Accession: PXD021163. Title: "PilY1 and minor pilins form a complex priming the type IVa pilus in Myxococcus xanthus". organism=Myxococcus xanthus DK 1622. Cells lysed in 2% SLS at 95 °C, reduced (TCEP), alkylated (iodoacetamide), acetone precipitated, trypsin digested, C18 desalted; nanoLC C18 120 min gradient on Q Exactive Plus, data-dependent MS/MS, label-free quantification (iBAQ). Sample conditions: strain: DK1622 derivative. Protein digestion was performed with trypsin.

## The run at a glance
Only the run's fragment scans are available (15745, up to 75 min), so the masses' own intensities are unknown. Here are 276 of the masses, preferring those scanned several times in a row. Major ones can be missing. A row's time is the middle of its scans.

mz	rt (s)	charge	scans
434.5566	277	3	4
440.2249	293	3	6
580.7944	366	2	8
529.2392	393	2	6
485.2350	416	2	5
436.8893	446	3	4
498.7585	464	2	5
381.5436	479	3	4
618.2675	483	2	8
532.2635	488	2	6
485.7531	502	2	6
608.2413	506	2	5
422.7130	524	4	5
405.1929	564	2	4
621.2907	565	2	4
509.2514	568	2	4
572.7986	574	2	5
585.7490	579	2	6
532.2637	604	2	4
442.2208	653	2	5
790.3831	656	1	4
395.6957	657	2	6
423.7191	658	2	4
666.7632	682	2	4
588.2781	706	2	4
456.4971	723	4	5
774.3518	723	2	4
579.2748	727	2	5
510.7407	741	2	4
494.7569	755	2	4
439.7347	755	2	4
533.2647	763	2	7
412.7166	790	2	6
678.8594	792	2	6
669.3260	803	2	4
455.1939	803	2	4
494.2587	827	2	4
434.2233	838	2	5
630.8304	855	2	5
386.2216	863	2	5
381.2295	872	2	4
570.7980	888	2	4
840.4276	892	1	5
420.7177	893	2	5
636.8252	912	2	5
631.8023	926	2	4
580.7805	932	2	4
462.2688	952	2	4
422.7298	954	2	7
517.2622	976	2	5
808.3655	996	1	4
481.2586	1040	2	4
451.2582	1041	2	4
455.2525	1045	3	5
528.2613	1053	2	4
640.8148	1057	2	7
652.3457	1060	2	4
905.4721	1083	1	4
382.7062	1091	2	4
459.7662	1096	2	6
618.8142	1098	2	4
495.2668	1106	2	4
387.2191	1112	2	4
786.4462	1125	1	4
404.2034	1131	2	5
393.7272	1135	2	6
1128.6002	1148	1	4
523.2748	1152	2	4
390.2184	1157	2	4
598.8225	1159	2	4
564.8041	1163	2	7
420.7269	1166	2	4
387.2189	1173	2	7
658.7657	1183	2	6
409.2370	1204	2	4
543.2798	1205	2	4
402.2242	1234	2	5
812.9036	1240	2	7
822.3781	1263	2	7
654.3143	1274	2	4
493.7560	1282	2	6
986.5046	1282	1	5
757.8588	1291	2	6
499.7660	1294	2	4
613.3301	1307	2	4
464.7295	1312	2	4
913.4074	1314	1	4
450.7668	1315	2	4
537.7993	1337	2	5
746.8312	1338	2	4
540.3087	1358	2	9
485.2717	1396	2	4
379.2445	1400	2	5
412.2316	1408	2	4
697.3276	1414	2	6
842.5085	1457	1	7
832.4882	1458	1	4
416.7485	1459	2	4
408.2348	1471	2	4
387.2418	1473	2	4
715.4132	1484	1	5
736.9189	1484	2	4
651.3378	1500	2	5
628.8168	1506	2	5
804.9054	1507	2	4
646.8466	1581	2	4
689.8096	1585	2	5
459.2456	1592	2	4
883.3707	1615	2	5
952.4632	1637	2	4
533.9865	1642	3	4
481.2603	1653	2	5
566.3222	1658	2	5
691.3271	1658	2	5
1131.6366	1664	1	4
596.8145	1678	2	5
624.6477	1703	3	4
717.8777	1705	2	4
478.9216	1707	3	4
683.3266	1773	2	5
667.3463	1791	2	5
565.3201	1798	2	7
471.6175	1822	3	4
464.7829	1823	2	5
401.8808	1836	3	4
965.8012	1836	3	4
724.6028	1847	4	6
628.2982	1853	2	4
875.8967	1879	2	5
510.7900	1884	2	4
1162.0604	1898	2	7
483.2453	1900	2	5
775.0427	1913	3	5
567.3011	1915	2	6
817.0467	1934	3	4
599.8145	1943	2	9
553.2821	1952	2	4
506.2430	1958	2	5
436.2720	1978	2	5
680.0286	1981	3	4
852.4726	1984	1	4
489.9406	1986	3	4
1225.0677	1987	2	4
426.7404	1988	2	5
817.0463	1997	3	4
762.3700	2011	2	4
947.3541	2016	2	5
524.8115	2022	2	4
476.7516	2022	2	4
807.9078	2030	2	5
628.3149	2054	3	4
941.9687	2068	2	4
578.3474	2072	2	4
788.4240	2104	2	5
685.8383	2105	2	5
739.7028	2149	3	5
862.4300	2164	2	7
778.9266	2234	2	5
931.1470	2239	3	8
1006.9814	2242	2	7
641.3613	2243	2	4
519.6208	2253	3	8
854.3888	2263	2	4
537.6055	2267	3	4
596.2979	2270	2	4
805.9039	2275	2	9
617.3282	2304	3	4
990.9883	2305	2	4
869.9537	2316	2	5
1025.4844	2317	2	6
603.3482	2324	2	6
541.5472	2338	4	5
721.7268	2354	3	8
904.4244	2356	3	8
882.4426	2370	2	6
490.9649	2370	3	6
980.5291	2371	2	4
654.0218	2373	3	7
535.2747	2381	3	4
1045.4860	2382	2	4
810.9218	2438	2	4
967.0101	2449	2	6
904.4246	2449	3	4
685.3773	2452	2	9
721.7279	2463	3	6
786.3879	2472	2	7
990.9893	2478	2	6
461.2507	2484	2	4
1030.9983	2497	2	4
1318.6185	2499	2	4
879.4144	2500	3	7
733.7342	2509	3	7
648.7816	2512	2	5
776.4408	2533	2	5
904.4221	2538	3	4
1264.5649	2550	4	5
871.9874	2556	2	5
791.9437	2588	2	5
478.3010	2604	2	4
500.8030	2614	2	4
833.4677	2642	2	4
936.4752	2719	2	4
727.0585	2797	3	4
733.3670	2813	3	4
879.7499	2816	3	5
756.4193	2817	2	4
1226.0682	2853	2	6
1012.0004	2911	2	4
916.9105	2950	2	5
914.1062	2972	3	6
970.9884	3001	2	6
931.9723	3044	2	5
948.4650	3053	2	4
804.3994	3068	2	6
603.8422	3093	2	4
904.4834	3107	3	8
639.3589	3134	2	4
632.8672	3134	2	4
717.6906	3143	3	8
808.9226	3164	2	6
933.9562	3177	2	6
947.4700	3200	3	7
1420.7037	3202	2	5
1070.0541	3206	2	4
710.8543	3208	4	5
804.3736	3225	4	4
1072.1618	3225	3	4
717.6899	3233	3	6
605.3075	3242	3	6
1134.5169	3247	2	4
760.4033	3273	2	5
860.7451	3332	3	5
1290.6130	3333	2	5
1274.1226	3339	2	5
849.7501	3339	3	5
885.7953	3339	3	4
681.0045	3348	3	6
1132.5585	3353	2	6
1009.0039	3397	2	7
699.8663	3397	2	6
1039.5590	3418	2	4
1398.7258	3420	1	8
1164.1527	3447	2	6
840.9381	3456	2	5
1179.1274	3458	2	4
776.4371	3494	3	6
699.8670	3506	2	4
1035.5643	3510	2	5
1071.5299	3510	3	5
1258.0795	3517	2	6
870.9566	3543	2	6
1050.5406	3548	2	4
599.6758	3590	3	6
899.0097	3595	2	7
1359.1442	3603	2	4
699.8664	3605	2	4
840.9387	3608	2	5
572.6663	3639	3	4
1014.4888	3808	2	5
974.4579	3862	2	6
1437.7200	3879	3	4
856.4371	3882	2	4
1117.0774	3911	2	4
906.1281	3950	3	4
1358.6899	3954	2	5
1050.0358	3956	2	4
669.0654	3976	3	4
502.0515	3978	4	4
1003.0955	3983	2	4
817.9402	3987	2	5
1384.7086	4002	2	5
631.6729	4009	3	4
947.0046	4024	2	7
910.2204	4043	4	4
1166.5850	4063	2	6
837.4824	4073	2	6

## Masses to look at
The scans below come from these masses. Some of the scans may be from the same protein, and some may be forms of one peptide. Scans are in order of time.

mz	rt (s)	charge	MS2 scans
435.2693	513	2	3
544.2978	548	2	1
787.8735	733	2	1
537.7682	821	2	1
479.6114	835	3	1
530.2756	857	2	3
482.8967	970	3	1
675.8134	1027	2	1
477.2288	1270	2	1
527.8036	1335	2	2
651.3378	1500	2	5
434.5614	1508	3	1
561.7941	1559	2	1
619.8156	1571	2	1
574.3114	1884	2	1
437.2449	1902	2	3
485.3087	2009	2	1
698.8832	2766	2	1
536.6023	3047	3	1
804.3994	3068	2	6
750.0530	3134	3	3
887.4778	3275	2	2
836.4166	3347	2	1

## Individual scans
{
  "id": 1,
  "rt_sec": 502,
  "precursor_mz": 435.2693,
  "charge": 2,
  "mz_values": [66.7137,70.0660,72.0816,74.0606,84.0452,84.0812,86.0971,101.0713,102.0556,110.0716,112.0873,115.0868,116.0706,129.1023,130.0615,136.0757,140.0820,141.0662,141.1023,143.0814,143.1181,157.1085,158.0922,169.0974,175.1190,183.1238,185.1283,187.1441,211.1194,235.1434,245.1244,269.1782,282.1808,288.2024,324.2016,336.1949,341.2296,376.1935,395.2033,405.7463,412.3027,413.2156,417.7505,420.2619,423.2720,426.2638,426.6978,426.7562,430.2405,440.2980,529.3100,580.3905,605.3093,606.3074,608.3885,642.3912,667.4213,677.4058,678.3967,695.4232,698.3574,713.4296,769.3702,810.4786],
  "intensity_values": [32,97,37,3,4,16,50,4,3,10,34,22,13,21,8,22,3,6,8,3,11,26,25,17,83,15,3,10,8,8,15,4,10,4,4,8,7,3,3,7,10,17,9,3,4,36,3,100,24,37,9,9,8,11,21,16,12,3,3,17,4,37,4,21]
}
Peak annotations: 70.0660: imm P | 72.0816: imm V | 86.0971: imm L/I | 112.0873: imm R-NH3 | 141.1023: internal PA-CO | 157.1085: y1-H2O | 158.0922: y1-NH3 | 169.0974: internal PA | 175.1190: y1 | 185.1283: internal AL | 211.1194: b2-NH3 | 245.1244: y2-NH3 | 269.1782: b5(2+) | 324.2016: b3-NH3 | 341.2296: b3 | 412.3027: a4 | 413.2156: y4-NH3 | 423.2720: b4-NH3 | 426.2638: p-H2O(2+) | 426.7562: p-NH3(2+) | 430.2405: y4 | 440.2980: b4 | 529.3100: y5 | 580.3905: a6 | 608.3885: b6 | 642.3912: y6 | 667.4213: a7 | 677.4058: b7-H2O | 678.3967: b7-NH3 | 695.4232: b7 | 713.4296: y7
Sequence: RALVPASR
Certainty: almost certain

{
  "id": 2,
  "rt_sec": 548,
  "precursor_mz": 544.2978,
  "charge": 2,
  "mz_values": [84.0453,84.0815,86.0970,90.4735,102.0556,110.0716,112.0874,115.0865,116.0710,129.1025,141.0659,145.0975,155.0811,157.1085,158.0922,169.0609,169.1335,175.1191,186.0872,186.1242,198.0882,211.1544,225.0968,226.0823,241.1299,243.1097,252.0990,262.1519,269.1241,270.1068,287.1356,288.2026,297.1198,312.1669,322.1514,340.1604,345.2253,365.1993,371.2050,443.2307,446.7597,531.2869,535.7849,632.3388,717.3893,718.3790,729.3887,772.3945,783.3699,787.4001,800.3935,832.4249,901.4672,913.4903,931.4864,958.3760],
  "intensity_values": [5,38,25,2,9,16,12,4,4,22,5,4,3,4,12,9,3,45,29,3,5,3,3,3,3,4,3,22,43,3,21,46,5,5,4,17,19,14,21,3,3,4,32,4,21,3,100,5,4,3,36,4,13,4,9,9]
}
Peak annotations: 84.0453: imm E-H2O | 86.0970: imm L/I | 102.0556: imm E | 112.0874: imm R-NH3 | 157.1085: y1-H2O | 158.0922: y1-NH3 | 175.1191: y1 | 288.2026: y2 | 371.2050: b3 | 535.7849: p-NH3(2+) | 717.3893: y7 | 772.3945: a8 | 783.3699: b8-NH3 | 800.3935: b8 | 832.4249: y8 | 931.4864: y9
Sequence: RVDAAGTELR
Certainty: almost certain
Likely interfering peptide: ANTAPTADAVR, charge 2, m/z 543.78; its peaks: 186.0872: b2 | 287.1356: b3 | 345.2253: y3 | 531.2869: y5 | 632.3388: y6 | 729.3887: y7

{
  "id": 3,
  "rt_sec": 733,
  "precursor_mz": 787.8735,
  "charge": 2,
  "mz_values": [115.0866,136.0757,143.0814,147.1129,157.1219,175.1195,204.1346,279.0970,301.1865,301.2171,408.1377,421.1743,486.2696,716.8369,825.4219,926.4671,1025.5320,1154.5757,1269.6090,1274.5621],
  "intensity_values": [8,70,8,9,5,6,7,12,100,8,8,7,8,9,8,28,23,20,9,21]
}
Peak annotations: 115.0866: a2 | 136.0757: imm Y | 143.0814: b2 | 147.1129: y1 | 204.1346: y2 | 279.0970: internal YD | 301.1865: y3 | 408.1377: internal YDE | 421.1743: b4 | 486.2696: y5 | 716.8369: y13(2+) | 825.4219: y8 | 926.4671: y9 | 1025.5320: y10 | 1154.5757: y11 | 1269.6090: y12 | 1274.5621: b12
Sequence: AAYDEVTTHTGQPGK
Certainty: almost certain

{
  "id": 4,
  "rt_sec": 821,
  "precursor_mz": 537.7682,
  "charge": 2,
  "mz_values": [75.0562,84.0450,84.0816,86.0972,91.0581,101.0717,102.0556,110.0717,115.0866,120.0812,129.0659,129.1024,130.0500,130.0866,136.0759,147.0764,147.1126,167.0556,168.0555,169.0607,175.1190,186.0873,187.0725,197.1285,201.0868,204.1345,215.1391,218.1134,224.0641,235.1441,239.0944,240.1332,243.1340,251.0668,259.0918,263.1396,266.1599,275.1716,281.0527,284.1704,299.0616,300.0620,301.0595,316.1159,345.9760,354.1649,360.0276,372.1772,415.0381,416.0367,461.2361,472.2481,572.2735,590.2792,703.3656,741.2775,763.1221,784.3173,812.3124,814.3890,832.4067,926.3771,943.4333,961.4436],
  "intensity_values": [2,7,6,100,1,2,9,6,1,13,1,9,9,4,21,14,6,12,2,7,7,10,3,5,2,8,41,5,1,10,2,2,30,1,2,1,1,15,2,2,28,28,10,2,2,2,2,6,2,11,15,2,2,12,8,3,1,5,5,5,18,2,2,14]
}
Peak annotations: 84.0450: imm E-H2O | 84.0816: imm K-NH3 | 86.0972: imm L/I | 101.0717: internal AG-CO | 102.0556: imm E | 129.0659: internal AG | 129.1024: y1-H2O | 130.0866: y1-NH3 | 147.1126: y1 | 169.0607: internal EG-H2O | 187.0725: internal EG | 201.0868: internal EA | 204.1345: y2 | 215.1391: a2 | 243.1340: b2 | 259.0918: internal EE | 275.1716: y3 | 316.1159: internal EGE | 354.1649: b3-H2O | 372.1772: b3 | 461.2361: y5 | 572.2735: y6-H2O | 590.2792: y6 | 703.3656: y7 | 814.3890: y8-H2O | 832.4067: y8 | 943.4333: y9-H2O | 961.4436: y9
Sequence: IEELEGEAGK
Certainty: almost certain

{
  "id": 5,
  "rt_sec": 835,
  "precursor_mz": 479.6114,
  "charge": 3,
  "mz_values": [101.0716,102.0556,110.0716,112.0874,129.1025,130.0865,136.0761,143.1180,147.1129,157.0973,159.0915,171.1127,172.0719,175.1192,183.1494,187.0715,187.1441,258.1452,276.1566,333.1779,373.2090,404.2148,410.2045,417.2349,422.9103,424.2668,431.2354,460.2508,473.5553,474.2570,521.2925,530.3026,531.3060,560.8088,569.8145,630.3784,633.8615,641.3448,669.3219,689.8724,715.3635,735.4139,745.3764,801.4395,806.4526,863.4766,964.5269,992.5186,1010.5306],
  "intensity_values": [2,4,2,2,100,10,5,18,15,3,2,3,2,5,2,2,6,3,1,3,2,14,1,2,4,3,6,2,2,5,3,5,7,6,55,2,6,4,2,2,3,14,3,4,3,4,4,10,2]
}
Peak annotations: 102.0556: imm E | 112.0874: imm R-NH3 | 129.1025: y1-H2O | 130.0865: y1-NH3 | 143.1180: a2 | 147.1129: y1 | 171.1127: b2 | 258.1452: y2-H2O | 276.1566: y2 | 333.1779: y3 | 404.2148: y4 | 422.9103: y12(3+) | 424.2668: internal PGLR | 521.2925: y10(2+) | 560.8088: y11-H2O(2+) | 569.8145: y11(2+) | 633.8615: y12(2+) | 715.3635: y7
Sequence: GLKPGLRPVDAGEK
Certainty: almost certain

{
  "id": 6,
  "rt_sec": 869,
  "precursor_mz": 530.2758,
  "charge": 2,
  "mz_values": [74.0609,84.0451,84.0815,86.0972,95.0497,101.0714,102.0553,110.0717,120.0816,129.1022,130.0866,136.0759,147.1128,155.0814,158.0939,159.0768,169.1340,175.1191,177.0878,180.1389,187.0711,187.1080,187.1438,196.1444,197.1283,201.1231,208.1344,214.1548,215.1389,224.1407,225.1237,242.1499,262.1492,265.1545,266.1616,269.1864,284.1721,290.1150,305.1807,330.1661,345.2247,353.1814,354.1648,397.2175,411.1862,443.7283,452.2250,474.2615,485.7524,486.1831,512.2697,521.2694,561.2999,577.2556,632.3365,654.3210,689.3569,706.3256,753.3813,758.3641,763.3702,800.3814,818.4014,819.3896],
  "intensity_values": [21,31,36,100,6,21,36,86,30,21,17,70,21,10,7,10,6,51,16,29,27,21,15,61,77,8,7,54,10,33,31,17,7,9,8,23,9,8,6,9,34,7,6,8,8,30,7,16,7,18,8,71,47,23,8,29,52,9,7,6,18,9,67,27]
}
Peak annotations: 84.0451: imm E-H2O | 86.0972: imm L/I | 101.0714: a1 | 102.0553: imm E | 158.0939: y1-NH3 | 159.0768: internal AS | 175.1191: y1 | 187.0711: internal EG | 214.1548: a2 | 224.1407: b2-H2O | 225.1237: b2-NH3 | 242.1499: b2 | 345.2247: y3 | 353.1814: b3-H2O | 354.1648: b3-NH3 | 411.1862: b4-NH3 | 521.2694: p-H2O(2+) | 561.2999: y5 | 632.3365: y6 | 689.3569: y7 | 818.4014: y8
Sequence: QLEGASEGLR
Certainty: almost certain

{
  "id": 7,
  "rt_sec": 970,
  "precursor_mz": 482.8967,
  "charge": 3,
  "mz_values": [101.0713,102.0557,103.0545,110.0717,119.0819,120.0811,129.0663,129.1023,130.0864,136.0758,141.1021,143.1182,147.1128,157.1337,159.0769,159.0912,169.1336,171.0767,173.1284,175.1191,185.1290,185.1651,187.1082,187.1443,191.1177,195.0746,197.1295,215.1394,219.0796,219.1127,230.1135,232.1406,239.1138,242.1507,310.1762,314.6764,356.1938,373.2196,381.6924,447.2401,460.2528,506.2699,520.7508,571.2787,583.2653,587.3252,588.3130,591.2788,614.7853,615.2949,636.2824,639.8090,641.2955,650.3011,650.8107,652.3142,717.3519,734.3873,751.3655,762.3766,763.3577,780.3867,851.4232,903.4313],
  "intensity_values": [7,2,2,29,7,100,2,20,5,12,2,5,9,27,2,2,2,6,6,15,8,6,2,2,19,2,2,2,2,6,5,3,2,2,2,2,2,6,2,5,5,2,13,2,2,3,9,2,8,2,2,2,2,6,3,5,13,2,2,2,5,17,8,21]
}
Peak annotations: 101.0713: imm Q | 102.0557: imm E | 110.0717: imm H | 120.0811: imm F | 159.0769: internal AS | 159.0912: imm W | 175.1191: y1 | 191.1177: a2 | 219.1127: b2 | 239.1138: internal TH | 356.1938: y3-NH3 | 373.2196: y3 | 460.2528: y4 | 520.7508: y8(2+) | 571.2787: y9(2+) | 588.3130: y5 | 614.7853: y10(2+) | 641.2955: y11-H2O(2+) | 650.3011: y11(2+) | 717.3519: y6 | 903.4313: y7
Sequence: FASTHWEQSPTR
Certainty: almost certain

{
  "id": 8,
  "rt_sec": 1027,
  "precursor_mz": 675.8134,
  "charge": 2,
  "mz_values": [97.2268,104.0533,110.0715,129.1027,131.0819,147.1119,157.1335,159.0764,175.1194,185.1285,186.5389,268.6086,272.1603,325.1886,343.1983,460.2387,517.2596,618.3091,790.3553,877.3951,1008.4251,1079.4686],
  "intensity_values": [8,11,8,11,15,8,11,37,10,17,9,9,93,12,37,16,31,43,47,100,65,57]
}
Peak annotations: 104.0533: imm M | 129.1027: y1-H2O | 131.0819: a2 | 147.1119: y1 | 157.1335: internal AL-CO | 159.0764: b2 | 185.1285: internal AL | 272.1603: b3 | 325.1886: b4-H2O | 343.1983: b4 | 460.2387: y4 | 517.2596: y5 | 618.3091: y6 | 790.3553: y8 | 877.3951: y9 | 1008.4251: y10 | 1079.4686: y11
Sequence: SALAMSGDTGPTDK
Certainty: almost certain

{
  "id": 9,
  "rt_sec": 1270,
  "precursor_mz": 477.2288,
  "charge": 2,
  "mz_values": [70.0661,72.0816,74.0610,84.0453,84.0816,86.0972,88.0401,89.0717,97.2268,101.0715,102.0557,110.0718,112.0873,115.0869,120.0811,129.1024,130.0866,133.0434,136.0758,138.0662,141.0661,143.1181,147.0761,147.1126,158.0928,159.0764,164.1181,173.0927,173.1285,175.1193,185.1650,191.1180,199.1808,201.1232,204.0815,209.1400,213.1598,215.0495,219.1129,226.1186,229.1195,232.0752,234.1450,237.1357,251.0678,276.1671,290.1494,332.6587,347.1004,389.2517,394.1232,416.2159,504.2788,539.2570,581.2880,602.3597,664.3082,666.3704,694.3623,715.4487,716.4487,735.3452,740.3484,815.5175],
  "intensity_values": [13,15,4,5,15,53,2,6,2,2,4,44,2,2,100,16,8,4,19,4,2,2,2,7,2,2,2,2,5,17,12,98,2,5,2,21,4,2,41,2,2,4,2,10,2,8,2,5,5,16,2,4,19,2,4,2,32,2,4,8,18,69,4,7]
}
Peak annotations: 74.0610: imm T | 86.0972: imm L/I | 88.0401: imm D | 112.0873: imm R-NH3 | 120.0811: imm F | 133.0434: imm C(cam) | 158.0928: y1-NH3 | 175.1193: y1 | 191.1180: a2 | 201.1232: internal DL-CO | 204.0815: internal AC[Carbamidomethyl]-CO | 219.1129: b2 | 229.1195: internal DL | 232.0752: internal AC[Carbamidomethyl] | 276.1671: y2 | 290.1494: b3 | 332.6587: y5(2+) | 347.1004: internal AC[Carbamidomethyl]D | 389.2517: y3 | 504.2788: y4 | 664.3082: y5 | 735.3452: y6
Sequence: AFAC[Carbamidomethyl]DLTR
Certainty: almost certain

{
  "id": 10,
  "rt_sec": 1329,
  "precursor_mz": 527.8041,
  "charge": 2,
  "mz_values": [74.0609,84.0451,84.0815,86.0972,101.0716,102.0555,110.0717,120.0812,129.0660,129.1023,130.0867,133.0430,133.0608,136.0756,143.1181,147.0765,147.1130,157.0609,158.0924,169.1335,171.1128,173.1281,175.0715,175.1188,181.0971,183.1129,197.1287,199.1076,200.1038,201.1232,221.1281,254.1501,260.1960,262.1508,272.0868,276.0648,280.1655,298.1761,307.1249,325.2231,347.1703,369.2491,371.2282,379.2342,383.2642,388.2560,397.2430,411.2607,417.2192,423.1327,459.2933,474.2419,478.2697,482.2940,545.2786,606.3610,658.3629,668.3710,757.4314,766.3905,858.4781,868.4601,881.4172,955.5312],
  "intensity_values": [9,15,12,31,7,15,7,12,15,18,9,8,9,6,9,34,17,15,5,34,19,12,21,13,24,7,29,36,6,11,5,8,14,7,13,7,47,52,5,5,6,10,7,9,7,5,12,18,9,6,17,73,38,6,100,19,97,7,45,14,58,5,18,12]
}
Peak annotations: 74.0609: imm T | 86.0972: imm L/I | 101.0716: internal AG-CO | 129.0660: internal AG | 158.0924: y1-NH3 | 169.1335: a2 | 171.1128: internal PT-CO | 173.1281: internal TV-CO | 175.1188: y1 | 181.0971: internal PT-H2O | 183.1129: internal TV-H2O | 197.1287: b2 | 199.1076: internal PT | 201.1232: internal TV | 280.1655: b3-H2O | 298.1761: b3 | 369.2491: a4 | 379.2342: b4-H2O | 397.2430: b4 | 411.2607: internal PTVL | 417.2192: y5 | 474.2419: y6 | 478.2697: y11(2+) | 482.2940: internal PTVLA | 545.2786: y7 | 658.3629: y8 | 757.4314: y9 | 858.4781: y10 | 955.5312: y11
Sequence: VPTVLAGGAGGR
Certainty: almost certain

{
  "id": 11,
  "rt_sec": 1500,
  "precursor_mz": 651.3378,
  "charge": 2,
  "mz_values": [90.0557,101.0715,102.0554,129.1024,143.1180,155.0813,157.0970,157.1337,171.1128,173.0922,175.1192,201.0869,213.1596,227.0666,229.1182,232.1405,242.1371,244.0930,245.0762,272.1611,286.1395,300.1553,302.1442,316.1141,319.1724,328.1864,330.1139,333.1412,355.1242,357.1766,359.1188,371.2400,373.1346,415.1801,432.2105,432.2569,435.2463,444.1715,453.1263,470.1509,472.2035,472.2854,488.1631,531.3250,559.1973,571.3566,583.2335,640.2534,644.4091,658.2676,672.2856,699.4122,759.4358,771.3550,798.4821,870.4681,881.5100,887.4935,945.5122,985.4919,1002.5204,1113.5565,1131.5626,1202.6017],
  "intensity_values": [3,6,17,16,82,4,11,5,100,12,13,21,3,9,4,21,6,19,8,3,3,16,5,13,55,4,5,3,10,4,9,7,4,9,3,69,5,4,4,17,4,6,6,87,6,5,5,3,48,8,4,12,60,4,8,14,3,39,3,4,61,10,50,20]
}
Peak annotations: 101.0715: imm Q | 102.0554: imm E | 143.1180: a2 | 171.1128: b2 | 173.0922: internal AE-CO | 175.1192: y1 | 201.0869: internal AE | 213.1596: internal IV | 227.0666: internal ED-H2O | 229.1182: internal DI | 232.1405: y2 | 244.0930: internal DQ | 245.0762: internal ED | 272.1611: a3 | 300.1553: b3 | 302.1442: y3-NH3 | 316.1141: internal AED | 319.1724: y3 | 328.1864: internal DIV | 355.1242: internal EDQ-H2O | 357.1766: internal QDI | 359.1188: internal DQD | 373.1346: internal EDQ | 415.1801: b4 | 432.2569: y4 | 435.2463: y8-H2O(2+) | 444.1715: internal AEDQ | 472.2035: internal DQDI | 488.1631: internal EDQD | 531.3250: y5 | 640.2534: b6-H2O | 644.4091: y6 | 658.2676: b6 | 759.4358: y7 | 771.3550: b7 | 870.4681: y8-NH3 | 887.4935: y8 | 985.4919: y9-NH3 | 1002.5204: y9 | 1113.5565: y10-H2O | 1131.5626: y10 | 1202.6017: y11
Sequence: VAEDQDIVLSGR
Certainty: almost certain

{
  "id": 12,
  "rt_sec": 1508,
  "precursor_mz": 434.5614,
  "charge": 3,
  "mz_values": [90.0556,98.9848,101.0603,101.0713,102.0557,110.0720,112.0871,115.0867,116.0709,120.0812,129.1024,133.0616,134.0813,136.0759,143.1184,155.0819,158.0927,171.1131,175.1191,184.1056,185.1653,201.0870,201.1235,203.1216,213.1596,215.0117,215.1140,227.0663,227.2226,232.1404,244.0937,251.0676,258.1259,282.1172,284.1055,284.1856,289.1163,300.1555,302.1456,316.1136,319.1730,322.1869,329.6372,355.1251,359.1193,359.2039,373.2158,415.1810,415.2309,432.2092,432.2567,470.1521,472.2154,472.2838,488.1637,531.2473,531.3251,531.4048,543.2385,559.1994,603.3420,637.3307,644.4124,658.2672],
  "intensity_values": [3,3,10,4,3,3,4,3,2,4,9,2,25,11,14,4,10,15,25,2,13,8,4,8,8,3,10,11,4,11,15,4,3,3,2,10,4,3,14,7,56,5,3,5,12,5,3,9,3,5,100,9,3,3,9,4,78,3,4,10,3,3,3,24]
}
The same neutral mass as scan 11, at another charge and at about the same time. The peaks in common include that scan's b4, b6, y1, y2, y3, y4, y5 and y6.
Peak annotations: 101.0713: imm Q | 102.0557: imm E | 112.0871: imm R-NH3 | 143.1184: a2 | 158.0927: y1-NH3 | 171.1131: b2 | 175.1191: y1 | 185.1653: internal IV-CO | 201.0870: internal AE | 201.1235: internal LS | 213.1596: internal IV | 215.1140: y2-NH3 | 232.1404: y2 | 244.0937: internal DQ | 300.1555: b3 | 302.1456: y3-NH3 | 316.1136: internal AED | 319.1730: y3 | 359.1193: internal DQD | 415.1810: b4 | 415.2309: y4-NH3 | 432.2567: y4 | 488.1637: internal EDQD | 531.3251: y5 | 543.2385: b5 | 644.4124: y6 | 658.2672: b6
Sequence: VAEDQDIVLSGR
Certainty: almost certain

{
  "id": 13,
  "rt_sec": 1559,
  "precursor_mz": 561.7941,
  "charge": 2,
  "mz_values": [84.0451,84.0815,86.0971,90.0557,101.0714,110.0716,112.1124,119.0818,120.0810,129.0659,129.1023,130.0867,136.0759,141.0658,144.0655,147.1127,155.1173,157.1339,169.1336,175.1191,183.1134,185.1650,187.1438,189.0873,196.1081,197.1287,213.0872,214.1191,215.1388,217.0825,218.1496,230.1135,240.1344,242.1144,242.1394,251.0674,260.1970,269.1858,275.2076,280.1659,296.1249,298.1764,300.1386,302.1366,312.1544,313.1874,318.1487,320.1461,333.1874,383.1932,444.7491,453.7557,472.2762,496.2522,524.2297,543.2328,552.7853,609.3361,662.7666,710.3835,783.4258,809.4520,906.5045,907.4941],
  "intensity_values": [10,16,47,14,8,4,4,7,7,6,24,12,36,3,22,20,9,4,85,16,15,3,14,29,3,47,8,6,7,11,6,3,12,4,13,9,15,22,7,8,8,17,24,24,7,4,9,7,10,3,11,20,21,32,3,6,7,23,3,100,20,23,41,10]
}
Peak annotations: 86.0971: imm L/I | 136.0759: imm Y | 169.1336: internal PV-CO | 175.1191: y1 | 187.1438: internal TI-CO | 189.0873: a2 | 197.1287: internal PV | 215.1388: internal TI | 217.0825: b2 | 280.1659: internal TPV-H2O | 296.1249: b3-H2O | 298.1764: internal TPV | 333.1874: y3 | 444.7491: y8-H2O(2+) | 453.7557: y8(2+) | 496.2522: y4 | 552.7853: p-H2O(2+) | 609.3361: y5 | 710.3835: y6 | 809.4520: y7 | 906.5045: y8
Sequence: DTPVTIYASR
Certainty: almost certain

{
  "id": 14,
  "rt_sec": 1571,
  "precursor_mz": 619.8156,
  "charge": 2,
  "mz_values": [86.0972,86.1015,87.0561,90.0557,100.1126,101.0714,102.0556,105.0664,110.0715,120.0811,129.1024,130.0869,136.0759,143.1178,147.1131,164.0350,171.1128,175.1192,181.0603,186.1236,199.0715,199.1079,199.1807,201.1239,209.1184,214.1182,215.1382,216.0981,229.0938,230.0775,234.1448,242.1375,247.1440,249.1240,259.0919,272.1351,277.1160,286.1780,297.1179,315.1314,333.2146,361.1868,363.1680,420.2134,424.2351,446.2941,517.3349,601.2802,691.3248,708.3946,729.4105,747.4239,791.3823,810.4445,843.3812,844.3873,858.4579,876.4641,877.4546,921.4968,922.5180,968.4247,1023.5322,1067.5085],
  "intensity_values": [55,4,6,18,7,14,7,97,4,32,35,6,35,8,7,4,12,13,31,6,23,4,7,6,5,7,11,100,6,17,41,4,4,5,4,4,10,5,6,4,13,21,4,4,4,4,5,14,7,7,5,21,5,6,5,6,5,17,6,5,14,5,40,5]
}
Peak annotations: 86.0972: imm L/I | 101.0714: imm Q | 102.0556: imm E | 120.0811: imm F | 129.1024: y1-H2O | 130.0869: y1-NH3 | 147.1131: y1 | 199.0715: b2-NH3 | 216.0981: b2 | 234.1448: y2 | 249.1240: internal FE-CO | 259.0919: internal EE | 277.1160: internal FE | 286.1780: internal TAL | 333.2146: y3 | 363.1680: b3 | 446.2941: y4 | 517.3349: y5 | 729.4105: y7-H2O | 747.4239: y7 | 858.4579: y8-H2O | 876.4641: y8 | 1023.5322: y9
Sequence: SQFEETALVSK
Certainty: almost certain

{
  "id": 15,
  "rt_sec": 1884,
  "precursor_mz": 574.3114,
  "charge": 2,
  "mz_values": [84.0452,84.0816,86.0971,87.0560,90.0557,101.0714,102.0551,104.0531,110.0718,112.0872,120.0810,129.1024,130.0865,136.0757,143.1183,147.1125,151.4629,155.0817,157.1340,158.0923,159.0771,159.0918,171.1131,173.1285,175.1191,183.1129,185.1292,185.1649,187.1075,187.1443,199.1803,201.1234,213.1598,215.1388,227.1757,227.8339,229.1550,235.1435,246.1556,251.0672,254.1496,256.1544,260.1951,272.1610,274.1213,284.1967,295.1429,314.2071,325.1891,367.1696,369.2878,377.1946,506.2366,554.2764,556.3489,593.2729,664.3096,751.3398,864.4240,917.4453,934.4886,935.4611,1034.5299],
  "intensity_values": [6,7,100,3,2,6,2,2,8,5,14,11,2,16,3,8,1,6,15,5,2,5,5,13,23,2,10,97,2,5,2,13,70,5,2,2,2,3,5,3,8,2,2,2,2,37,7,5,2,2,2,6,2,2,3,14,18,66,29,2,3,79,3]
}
Peak annotations: 84.0452: imm E-H2O | 86.0971: imm L/I | 102.0551: imm E | 104.0531: imm M | 112.0872: imm R-NH3 | 143.1183: internal VA-CO | 157.1340: internal AL-CO | 158.0923: y1-NH3 | 159.0771: internal SA | 171.1131: internal VA | 173.1285: internal LS-CO | 175.1191: y1 | 183.1129: internal LS-H2O | 185.1292: internal AL | 185.1649: a2 | 201.1234: internal LS | 213.1598: b2 | 246.1556: y2 | 254.1496: internal ALS-H2O | 272.1610: internal ALS | 284.1967: b3 | 367.1696: y7-H2O(2+) | 377.1946: y3 | 506.2366: y4 | 593.2729: y5 | 664.3096: y6 | 751.3398: y7 | 864.4240: y8 | 917.4453: y9-H2O | 935.4611: y9 | 1034.5299: y10
Sequence: LVALSASEMAR
Certainty: almost certain

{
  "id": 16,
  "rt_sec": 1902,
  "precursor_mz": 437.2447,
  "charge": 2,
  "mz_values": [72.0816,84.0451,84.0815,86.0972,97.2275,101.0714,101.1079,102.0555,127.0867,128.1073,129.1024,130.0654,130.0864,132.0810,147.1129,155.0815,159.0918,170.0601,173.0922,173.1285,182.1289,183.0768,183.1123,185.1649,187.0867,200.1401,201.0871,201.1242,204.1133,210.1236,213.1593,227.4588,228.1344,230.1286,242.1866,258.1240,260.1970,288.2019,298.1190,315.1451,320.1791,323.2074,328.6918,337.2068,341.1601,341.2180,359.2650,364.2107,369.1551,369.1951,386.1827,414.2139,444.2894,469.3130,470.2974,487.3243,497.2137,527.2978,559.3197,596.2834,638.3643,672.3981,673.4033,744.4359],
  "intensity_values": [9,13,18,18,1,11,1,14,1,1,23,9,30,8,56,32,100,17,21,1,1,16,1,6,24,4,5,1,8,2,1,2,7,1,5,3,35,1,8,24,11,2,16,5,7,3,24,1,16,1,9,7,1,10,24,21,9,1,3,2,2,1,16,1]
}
Peak annotations: 72.0816: imm V | 84.0451: imm E-H2O | 84.0815: imm K-NH3 | 86.0972: imm L/I | 101.0714: imm Q | 101.1079: imm K | 102.0555: a1 | 129.1024: y1-H2O | 130.0864: y1-NH3 | 147.1129: y1 | 159.0918: imm W | 173.0922: a2 | 183.0768: b2-H2O | 185.1649: internal VL-CO | 200.1401: internal QV-CO | 201.0871: b2 | 213.1593: internal VL | 228.1344: internal QV | 230.1286: internal AW-CO | 242.1866: y2-H2O | 258.1240: internal AW | 260.1970: y2 | 315.1451: internal WQ | 328.6918: y5-NH3(2+) | 337.2068: y5(2+) | 341.2180: internal QVL | 359.2650: y3 | 364.2107: y6-NH3(2+) | 369.1551: b3-H2O | 386.1827: internal AWQ | 414.2139: internal WQV | 469.3130: y4-H2O | 470.2974: y4-NH3 | 487.3243: y4 | 497.2137: b4-H2O | 527.2978: internal WQVL | 596.2834: b5-H2O | 673.4033: y5 | 744.4359: y6
Sequence: EAWQVLK
Certainty: almost certain

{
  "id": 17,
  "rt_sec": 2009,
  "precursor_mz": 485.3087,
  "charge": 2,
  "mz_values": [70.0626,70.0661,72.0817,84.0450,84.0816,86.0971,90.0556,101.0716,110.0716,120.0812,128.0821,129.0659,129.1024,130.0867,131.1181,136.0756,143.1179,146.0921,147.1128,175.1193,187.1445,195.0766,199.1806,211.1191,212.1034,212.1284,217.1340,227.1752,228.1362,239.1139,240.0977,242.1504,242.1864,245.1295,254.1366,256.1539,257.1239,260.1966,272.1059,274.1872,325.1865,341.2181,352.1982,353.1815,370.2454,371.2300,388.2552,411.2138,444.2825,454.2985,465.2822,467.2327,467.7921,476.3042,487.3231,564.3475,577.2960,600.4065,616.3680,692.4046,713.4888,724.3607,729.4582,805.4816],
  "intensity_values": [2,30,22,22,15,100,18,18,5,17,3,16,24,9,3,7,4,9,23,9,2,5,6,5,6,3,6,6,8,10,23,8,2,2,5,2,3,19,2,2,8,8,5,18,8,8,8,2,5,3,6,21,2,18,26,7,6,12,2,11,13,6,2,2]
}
Peak annotations: 72.0817: imm V | 84.0450: imm Q-NH3 | 84.0816: imm K-NH3 | 86.0971: imm L/I | 101.0716: a1 | 129.1024: y1-H2O | 130.0867: y1-NH3 | 147.1128: y1 | 199.1806: internal LI-CO | 227.1752: internal LI | 228.1362: internal VQ | 239.1139: b2-H2O | 240.0977: b2-NH3 | 242.1504: internal QL | 242.1864: y2-H2O | 257.1239: b2 | 260.1966: y2 | 341.2181: internal IVQ | 352.1982: b3-H2O | 353.1815: b3-NH3 | 370.2454: y3-H2O | 371.2300: y3-NH3 | 388.2552: y3 | 454.2985: internal QLIV | 465.2822: b4-H2O | 476.3042: p-H2O(2+) | 487.3231: y4 | 564.3475: b5-H2O | 600.4065: y5 | 692.4046: b6-H2O | 713.4888: y6
Sequence: QQLIVQLK
Certainty: almost certain

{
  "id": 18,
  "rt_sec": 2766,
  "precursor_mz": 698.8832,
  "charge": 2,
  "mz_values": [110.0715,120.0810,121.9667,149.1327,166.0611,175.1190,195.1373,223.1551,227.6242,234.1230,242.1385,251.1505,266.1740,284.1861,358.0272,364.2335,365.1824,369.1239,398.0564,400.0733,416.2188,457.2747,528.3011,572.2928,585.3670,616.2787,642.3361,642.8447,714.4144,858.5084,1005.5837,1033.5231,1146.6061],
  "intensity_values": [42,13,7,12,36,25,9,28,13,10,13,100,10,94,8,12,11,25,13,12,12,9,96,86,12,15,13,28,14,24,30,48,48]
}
Peak annotations: 110.0715: imm H | 120.0810: imm F | 175.1190: y1 | 223.1551: a2 | 251.1505: b2 | 364.2335: b3 | 585.3670: y5 | 642.3361: y11(2+) | 714.4144: y6 | 1033.5231: y9 | 1146.6061: y10
Sequence: IHLGFDEPISLR
Certainty: almost certain

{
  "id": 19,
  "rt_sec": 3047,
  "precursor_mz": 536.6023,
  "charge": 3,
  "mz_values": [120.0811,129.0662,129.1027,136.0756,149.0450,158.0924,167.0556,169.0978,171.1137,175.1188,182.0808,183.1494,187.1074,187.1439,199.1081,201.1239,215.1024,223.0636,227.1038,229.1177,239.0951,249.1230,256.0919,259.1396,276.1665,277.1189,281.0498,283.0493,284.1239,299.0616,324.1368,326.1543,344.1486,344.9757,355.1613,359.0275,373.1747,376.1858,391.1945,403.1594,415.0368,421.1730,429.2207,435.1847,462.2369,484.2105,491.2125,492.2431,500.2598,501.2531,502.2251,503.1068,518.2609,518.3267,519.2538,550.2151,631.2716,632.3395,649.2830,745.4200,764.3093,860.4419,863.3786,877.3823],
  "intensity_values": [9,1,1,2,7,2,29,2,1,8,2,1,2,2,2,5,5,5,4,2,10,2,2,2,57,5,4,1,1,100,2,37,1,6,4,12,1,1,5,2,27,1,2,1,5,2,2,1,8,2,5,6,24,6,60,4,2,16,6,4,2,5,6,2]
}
Peak annotations: 120.0811: imm F | 158.0924: y1-NH3 | 175.1188: y1 | 187.1074: a2 | 215.1024: b2 | 259.1396: y2-NH3 | 276.1665: y2 | 355.1613: b4-H2O | 373.1747: b4 | 376.1858: internal FEV | 391.1945: y3 | 421.1730: internal DGTF | 435.1847: internal GTFE | 462.2369: y4 | 491.2125: internal FEVD | 502.2251: b5-H2O | 519.2538: y5 | 631.2716: b6-H2O | 632.3395: y6 | 649.2830: b6 | 745.4200: y7 | 860.4419: y8 | 863.3786: b8
Sequence: VDGTFEVDLLGADTR
Certainty: almost certain

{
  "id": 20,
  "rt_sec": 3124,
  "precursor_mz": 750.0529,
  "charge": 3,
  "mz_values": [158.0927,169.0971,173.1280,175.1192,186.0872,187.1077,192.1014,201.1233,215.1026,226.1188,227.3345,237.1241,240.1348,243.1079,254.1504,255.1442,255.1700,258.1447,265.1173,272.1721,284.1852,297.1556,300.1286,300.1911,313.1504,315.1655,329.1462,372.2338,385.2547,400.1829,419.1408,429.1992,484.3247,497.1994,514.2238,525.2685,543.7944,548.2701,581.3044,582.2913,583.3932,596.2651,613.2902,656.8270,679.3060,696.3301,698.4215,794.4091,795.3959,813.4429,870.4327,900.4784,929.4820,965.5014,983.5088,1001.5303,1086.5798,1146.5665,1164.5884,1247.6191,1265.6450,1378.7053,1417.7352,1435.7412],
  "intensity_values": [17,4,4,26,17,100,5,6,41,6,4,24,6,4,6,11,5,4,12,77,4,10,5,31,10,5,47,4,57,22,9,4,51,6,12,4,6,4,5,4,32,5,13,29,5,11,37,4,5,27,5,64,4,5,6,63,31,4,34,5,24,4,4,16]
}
Peak annotations: 158.0927: y1-NH3 | 173.1280: internal VT-CO | 175.1192: y1 | 186.0872: internal NA | 187.1077: a2 | 201.1233: internal VT | 215.1026: b2 | 237.1241: internal TY-CO | 240.1348: internal GVT-H2O | 243.1079: internal NAG | 255.1442: y2-NH3 | 258.1447: internal GVT | 265.1173: internal TY | 272.1721: y2 | 300.1286: internal NAGG | 300.1911: internal VTV | 315.1655: internal GGVT | 329.1462: b3 | 385.2547: y3 | 400.1829: b4 | 419.1408: internal TSDD | 429.1992: internal DDVV | 484.3247: y4 | 497.1994: b6-NH3 | 514.2238: b6 | 583.3932: y5 | 596.2651: b7-NH3 | 613.2902: b7 | 696.3301: b8-H2O | 698.4215: y6 | 795.3959: b9-H2O | 813.4429: y7 | 870.4327: b10 | 900.4784: y8 | 965.5014: b11-H2O | 983.5088: b11 | 1001.5303: y9 | 1146.5665: y10-H2O | 1164.5884: y10 | 1247.6191: b13 | 1265.6450: y11 | 1378.7053: y12 | 1417.7352: y13-H2O | 1435.7412: y13
Sequence: DVNAGGVTVGLTYTSDDVVLPR
Certainty: almost certain

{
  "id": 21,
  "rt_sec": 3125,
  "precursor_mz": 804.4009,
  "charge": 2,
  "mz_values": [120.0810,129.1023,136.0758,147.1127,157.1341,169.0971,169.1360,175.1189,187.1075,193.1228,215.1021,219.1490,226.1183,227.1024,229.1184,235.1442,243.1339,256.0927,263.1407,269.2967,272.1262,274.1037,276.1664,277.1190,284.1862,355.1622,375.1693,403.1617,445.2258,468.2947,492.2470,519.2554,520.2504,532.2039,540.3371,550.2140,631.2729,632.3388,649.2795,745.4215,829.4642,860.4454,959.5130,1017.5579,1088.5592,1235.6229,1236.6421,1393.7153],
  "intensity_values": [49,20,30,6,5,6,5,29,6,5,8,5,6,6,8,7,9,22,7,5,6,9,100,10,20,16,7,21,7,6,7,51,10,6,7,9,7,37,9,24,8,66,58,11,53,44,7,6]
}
The same neutral mass as scan 19, at another charge. Recurring here: scan 19's b2, b6, y1, y2, y5, y6, y7 and y8.
Peak annotations: 120.0810: imm F | 175.1189: y1 | 187.1075: a2 | 215.1021: b2 | 229.1184: internal EV | 256.0927: internal DGT-H2O | 272.1262: b3 | 274.1037: internal DGT | 276.1664: y2 | 277.1190: internal FE | 355.1622: b4-H2O | 492.2470: a5 | 519.2554: y5 | 520.2504: b5 | 631.2729: b6-H2O | 632.3388: y6 | 649.2795: b6 | 745.4215: y7 | 860.4454: y8 | 959.5130: y9 | 1088.5592: y10 | 1235.6229: y11 | 1393.7153: y13
Sequence: VDGTFEVDLLGADTR
Certainty: almost certain

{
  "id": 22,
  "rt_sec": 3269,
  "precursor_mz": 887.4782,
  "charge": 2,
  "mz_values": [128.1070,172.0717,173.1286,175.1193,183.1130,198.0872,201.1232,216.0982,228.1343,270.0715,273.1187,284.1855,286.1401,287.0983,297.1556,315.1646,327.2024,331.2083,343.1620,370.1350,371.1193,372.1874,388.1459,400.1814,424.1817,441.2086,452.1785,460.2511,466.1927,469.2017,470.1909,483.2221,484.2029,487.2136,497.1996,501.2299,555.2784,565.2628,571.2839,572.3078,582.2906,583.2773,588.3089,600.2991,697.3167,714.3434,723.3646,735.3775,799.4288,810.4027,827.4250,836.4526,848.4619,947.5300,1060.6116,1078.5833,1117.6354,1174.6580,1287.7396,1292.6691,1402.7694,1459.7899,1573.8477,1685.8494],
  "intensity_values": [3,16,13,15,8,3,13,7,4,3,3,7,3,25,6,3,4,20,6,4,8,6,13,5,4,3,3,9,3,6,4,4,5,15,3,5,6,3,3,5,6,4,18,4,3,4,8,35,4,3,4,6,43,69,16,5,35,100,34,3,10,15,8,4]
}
Peak annotations: 172.0717: internal NG | 173.1286: a2 | 175.1193: y1 | 183.1130: b2-H2O | 198.0872: internal TN-H2O | 201.1232: b2 | 216.0982: internal TN | 228.1343: internal LGG | 273.1187: internal TNG | 286.1401: internal GDL | 287.0983: internal NGD | 297.1556: b3-H2O | 315.1646: b3 | 327.2024: internal GGIV | 331.2083: y3 | 343.1620: internal GDLG | 372.1874: b4 | 388.1459: internal TNGD | 400.1814: internal NGDL | 460.2511: y4 | 469.2017: b5-H2O | 470.1909: b5-NH3 | 487.2136: b5 | 571.2839: y5-NH3 | 582.2906: b6-H2O | 583.2773: b6-NH3 | 588.3089: y5 | 600.2991: b6 | 697.3167: b8-NH3 | 714.3434: b8 | 735.3775: y6 | 799.4288: a9 | 810.4027: b9-NH3 | 827.4250: b9 | 848.4619: y7 | 947.5300: y8 | 1060.6116: y9 | 1117.6354: y10 | 1174.6580: y11 | 1287.7396: y12 | 1402.7694: y13 | 1459.7899: y14
Sequence: VTNGDLGGIVLFQEGVR
Certainty: almost certain

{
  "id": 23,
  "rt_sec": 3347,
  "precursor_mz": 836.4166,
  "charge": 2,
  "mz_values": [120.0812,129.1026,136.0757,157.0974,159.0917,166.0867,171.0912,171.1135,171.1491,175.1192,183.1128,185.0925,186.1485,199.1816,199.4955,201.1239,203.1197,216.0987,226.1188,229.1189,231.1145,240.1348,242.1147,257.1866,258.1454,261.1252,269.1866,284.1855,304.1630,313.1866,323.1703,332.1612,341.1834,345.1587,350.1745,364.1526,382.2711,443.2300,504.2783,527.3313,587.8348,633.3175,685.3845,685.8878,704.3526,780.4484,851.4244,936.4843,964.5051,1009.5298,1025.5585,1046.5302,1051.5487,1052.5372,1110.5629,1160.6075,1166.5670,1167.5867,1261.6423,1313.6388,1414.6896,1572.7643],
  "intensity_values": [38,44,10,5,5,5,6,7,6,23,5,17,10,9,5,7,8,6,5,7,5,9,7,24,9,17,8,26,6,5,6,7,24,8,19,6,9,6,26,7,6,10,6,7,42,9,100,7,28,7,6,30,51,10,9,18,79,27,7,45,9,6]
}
Peak annotations: 120.0812: imm F | 129.1026: a2 | 157.0974: b2 | 175.1192: y1 | 183.1128: internal SI-H2O | 201.1239: internal SI | 229.1189: internal VE | 240.1348: b3-H2O | 258.1454: b3 | 304.1630: y2 | 332.1612: internal TTF-H2O | 341.1834: b4-H2O | 350.1745: internal TTF | 364.1526: internal TFD | 504.2783: y4 | 633.3175: y5 | 704.3526: y6 | 851.4244: y7 | 964.5051: y8 | 1051.5487: y9 | 1166.5670: y10 | 1313.6388: y11 | 1414.6896: y12 | 1572.7643: y14
Sequence: VGTTFDSIFAETVER
Certainty: almost certain

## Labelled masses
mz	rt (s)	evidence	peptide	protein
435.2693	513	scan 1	RALVPASR	Lipoprotein (Q1D1M5)
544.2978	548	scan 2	RVDAAGTELR	Phasin family protein (Q1D7U1)
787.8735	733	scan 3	AAYDEVTTHTGQPGK	psd
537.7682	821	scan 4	IEELEGEAGK	Phasin family protein (Q1D7U1)
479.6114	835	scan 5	GLKPGLRPVDAGEK	psd
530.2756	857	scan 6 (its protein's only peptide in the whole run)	QLEGASEGLR	Flagellar hook-length control protein-like C-terminal domain-containing protein (Q1D9K9) (rests on one peptide)
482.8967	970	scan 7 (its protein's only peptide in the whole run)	FASTHWEQSPTR	Uncharacterized protein (Q1DEV7) (rests on one peptide)
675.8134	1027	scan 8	SALAMSGDTGPTDK	cAMP phosphodiesterases class-II (Q1D8V3)
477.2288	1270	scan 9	AFAC[Carbamidomethyl]DLTR	Tat (Twin-arginine translocation) pathway signal sequence domain protein (Q1D143)
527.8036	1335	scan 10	VPTVLAGGAGGR	Tat (Twin-arginine translocation) pathway signal sequence domain protein (Q1D143)
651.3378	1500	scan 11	VAEDQDIVLSGR	Lipoprotein (Q1D1M5)
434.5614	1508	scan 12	VAEDQDIVLSGR	Lipoprotein (Q1D1M5)
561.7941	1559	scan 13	DTPVTIYASR	cAMP phosphodiesterases class-II (Q1D8V3)
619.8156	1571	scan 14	SQFEETALVSK	HAMP domain protein (Q1D3P3)
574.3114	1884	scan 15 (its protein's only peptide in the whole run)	LVALSASEMAR	dolichyl-phosphate beta-glucosyltransferase (Q1D1I8) (rests on one peptide)
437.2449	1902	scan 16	EAWQVLK	Lipoprotein (Q1D1M5)
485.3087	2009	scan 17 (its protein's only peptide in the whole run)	QQLIVQLK	Uncharacterized protein (Q1DCM7) (rests on one peptide)
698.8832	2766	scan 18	IHLGFDEPISLR	Glycerol-3-phosphate acyltransferase (Q1D786)
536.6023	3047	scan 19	VDGTFEVDLLGADTR	Lipoprotein (Q1D1M5)
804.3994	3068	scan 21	VDGTFEVDLLGADTR	Lipoprotein (Q1D1M5)
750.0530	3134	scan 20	DVNAGGVTVGLTYTSDDVVLPR	Lipoprotein (Q1D1M5)
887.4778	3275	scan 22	VTNGDLGGIVLFQEGVR	Lipoprotein (Q1D1M5)
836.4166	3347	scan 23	VGTTFDSIFAETVER	Glycerol-3-phosphate acyltransferase (Q1D786)

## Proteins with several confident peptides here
- Scans 1, 11, 12, 16, 19, 20, 21 and 22: 6 peptides of Lipoprotein (MXAN_5297, Q1D1M5). These scans cover residues 10-21, 61-75, 157-163, 190-219 and 234-250 of its 343 residues.
- Scans 2 and 4: 2 peptides of Phasin family protein (MXAN_3079, Q1D7U1). These scans cover residues 54-63 and 114-123 of its 184 residues.
- Scans 3 and 5: 2 peptides of Phosphatidylserine decarboxylase proenzyme (psd, Q1D614). These scans cover residues 70-83 and 210-224 of its 280 residues.
- Scans 8 and 13: 2 peptides of cAMP phosphodiesterases class-II (MXAN_2703, Q1D8V3). These scans cover residues 74-83 and 152-165 of its 251 residues.
- Scans 9 and 10: 2 peptides of Tat (Twin-arginine translocation) pathway signal sequence domain protein (MXAN_5487, Q1D143). These scans cover residues 302-309 and 403-414 of its 478 residues.
- Scans 18 and 23: 2 peptides of Glycerol-3-phosphate acyltransferase (MXAN_3288, Q1D786). These scans cover residues 507-518 and 702-716 of its 851 residues.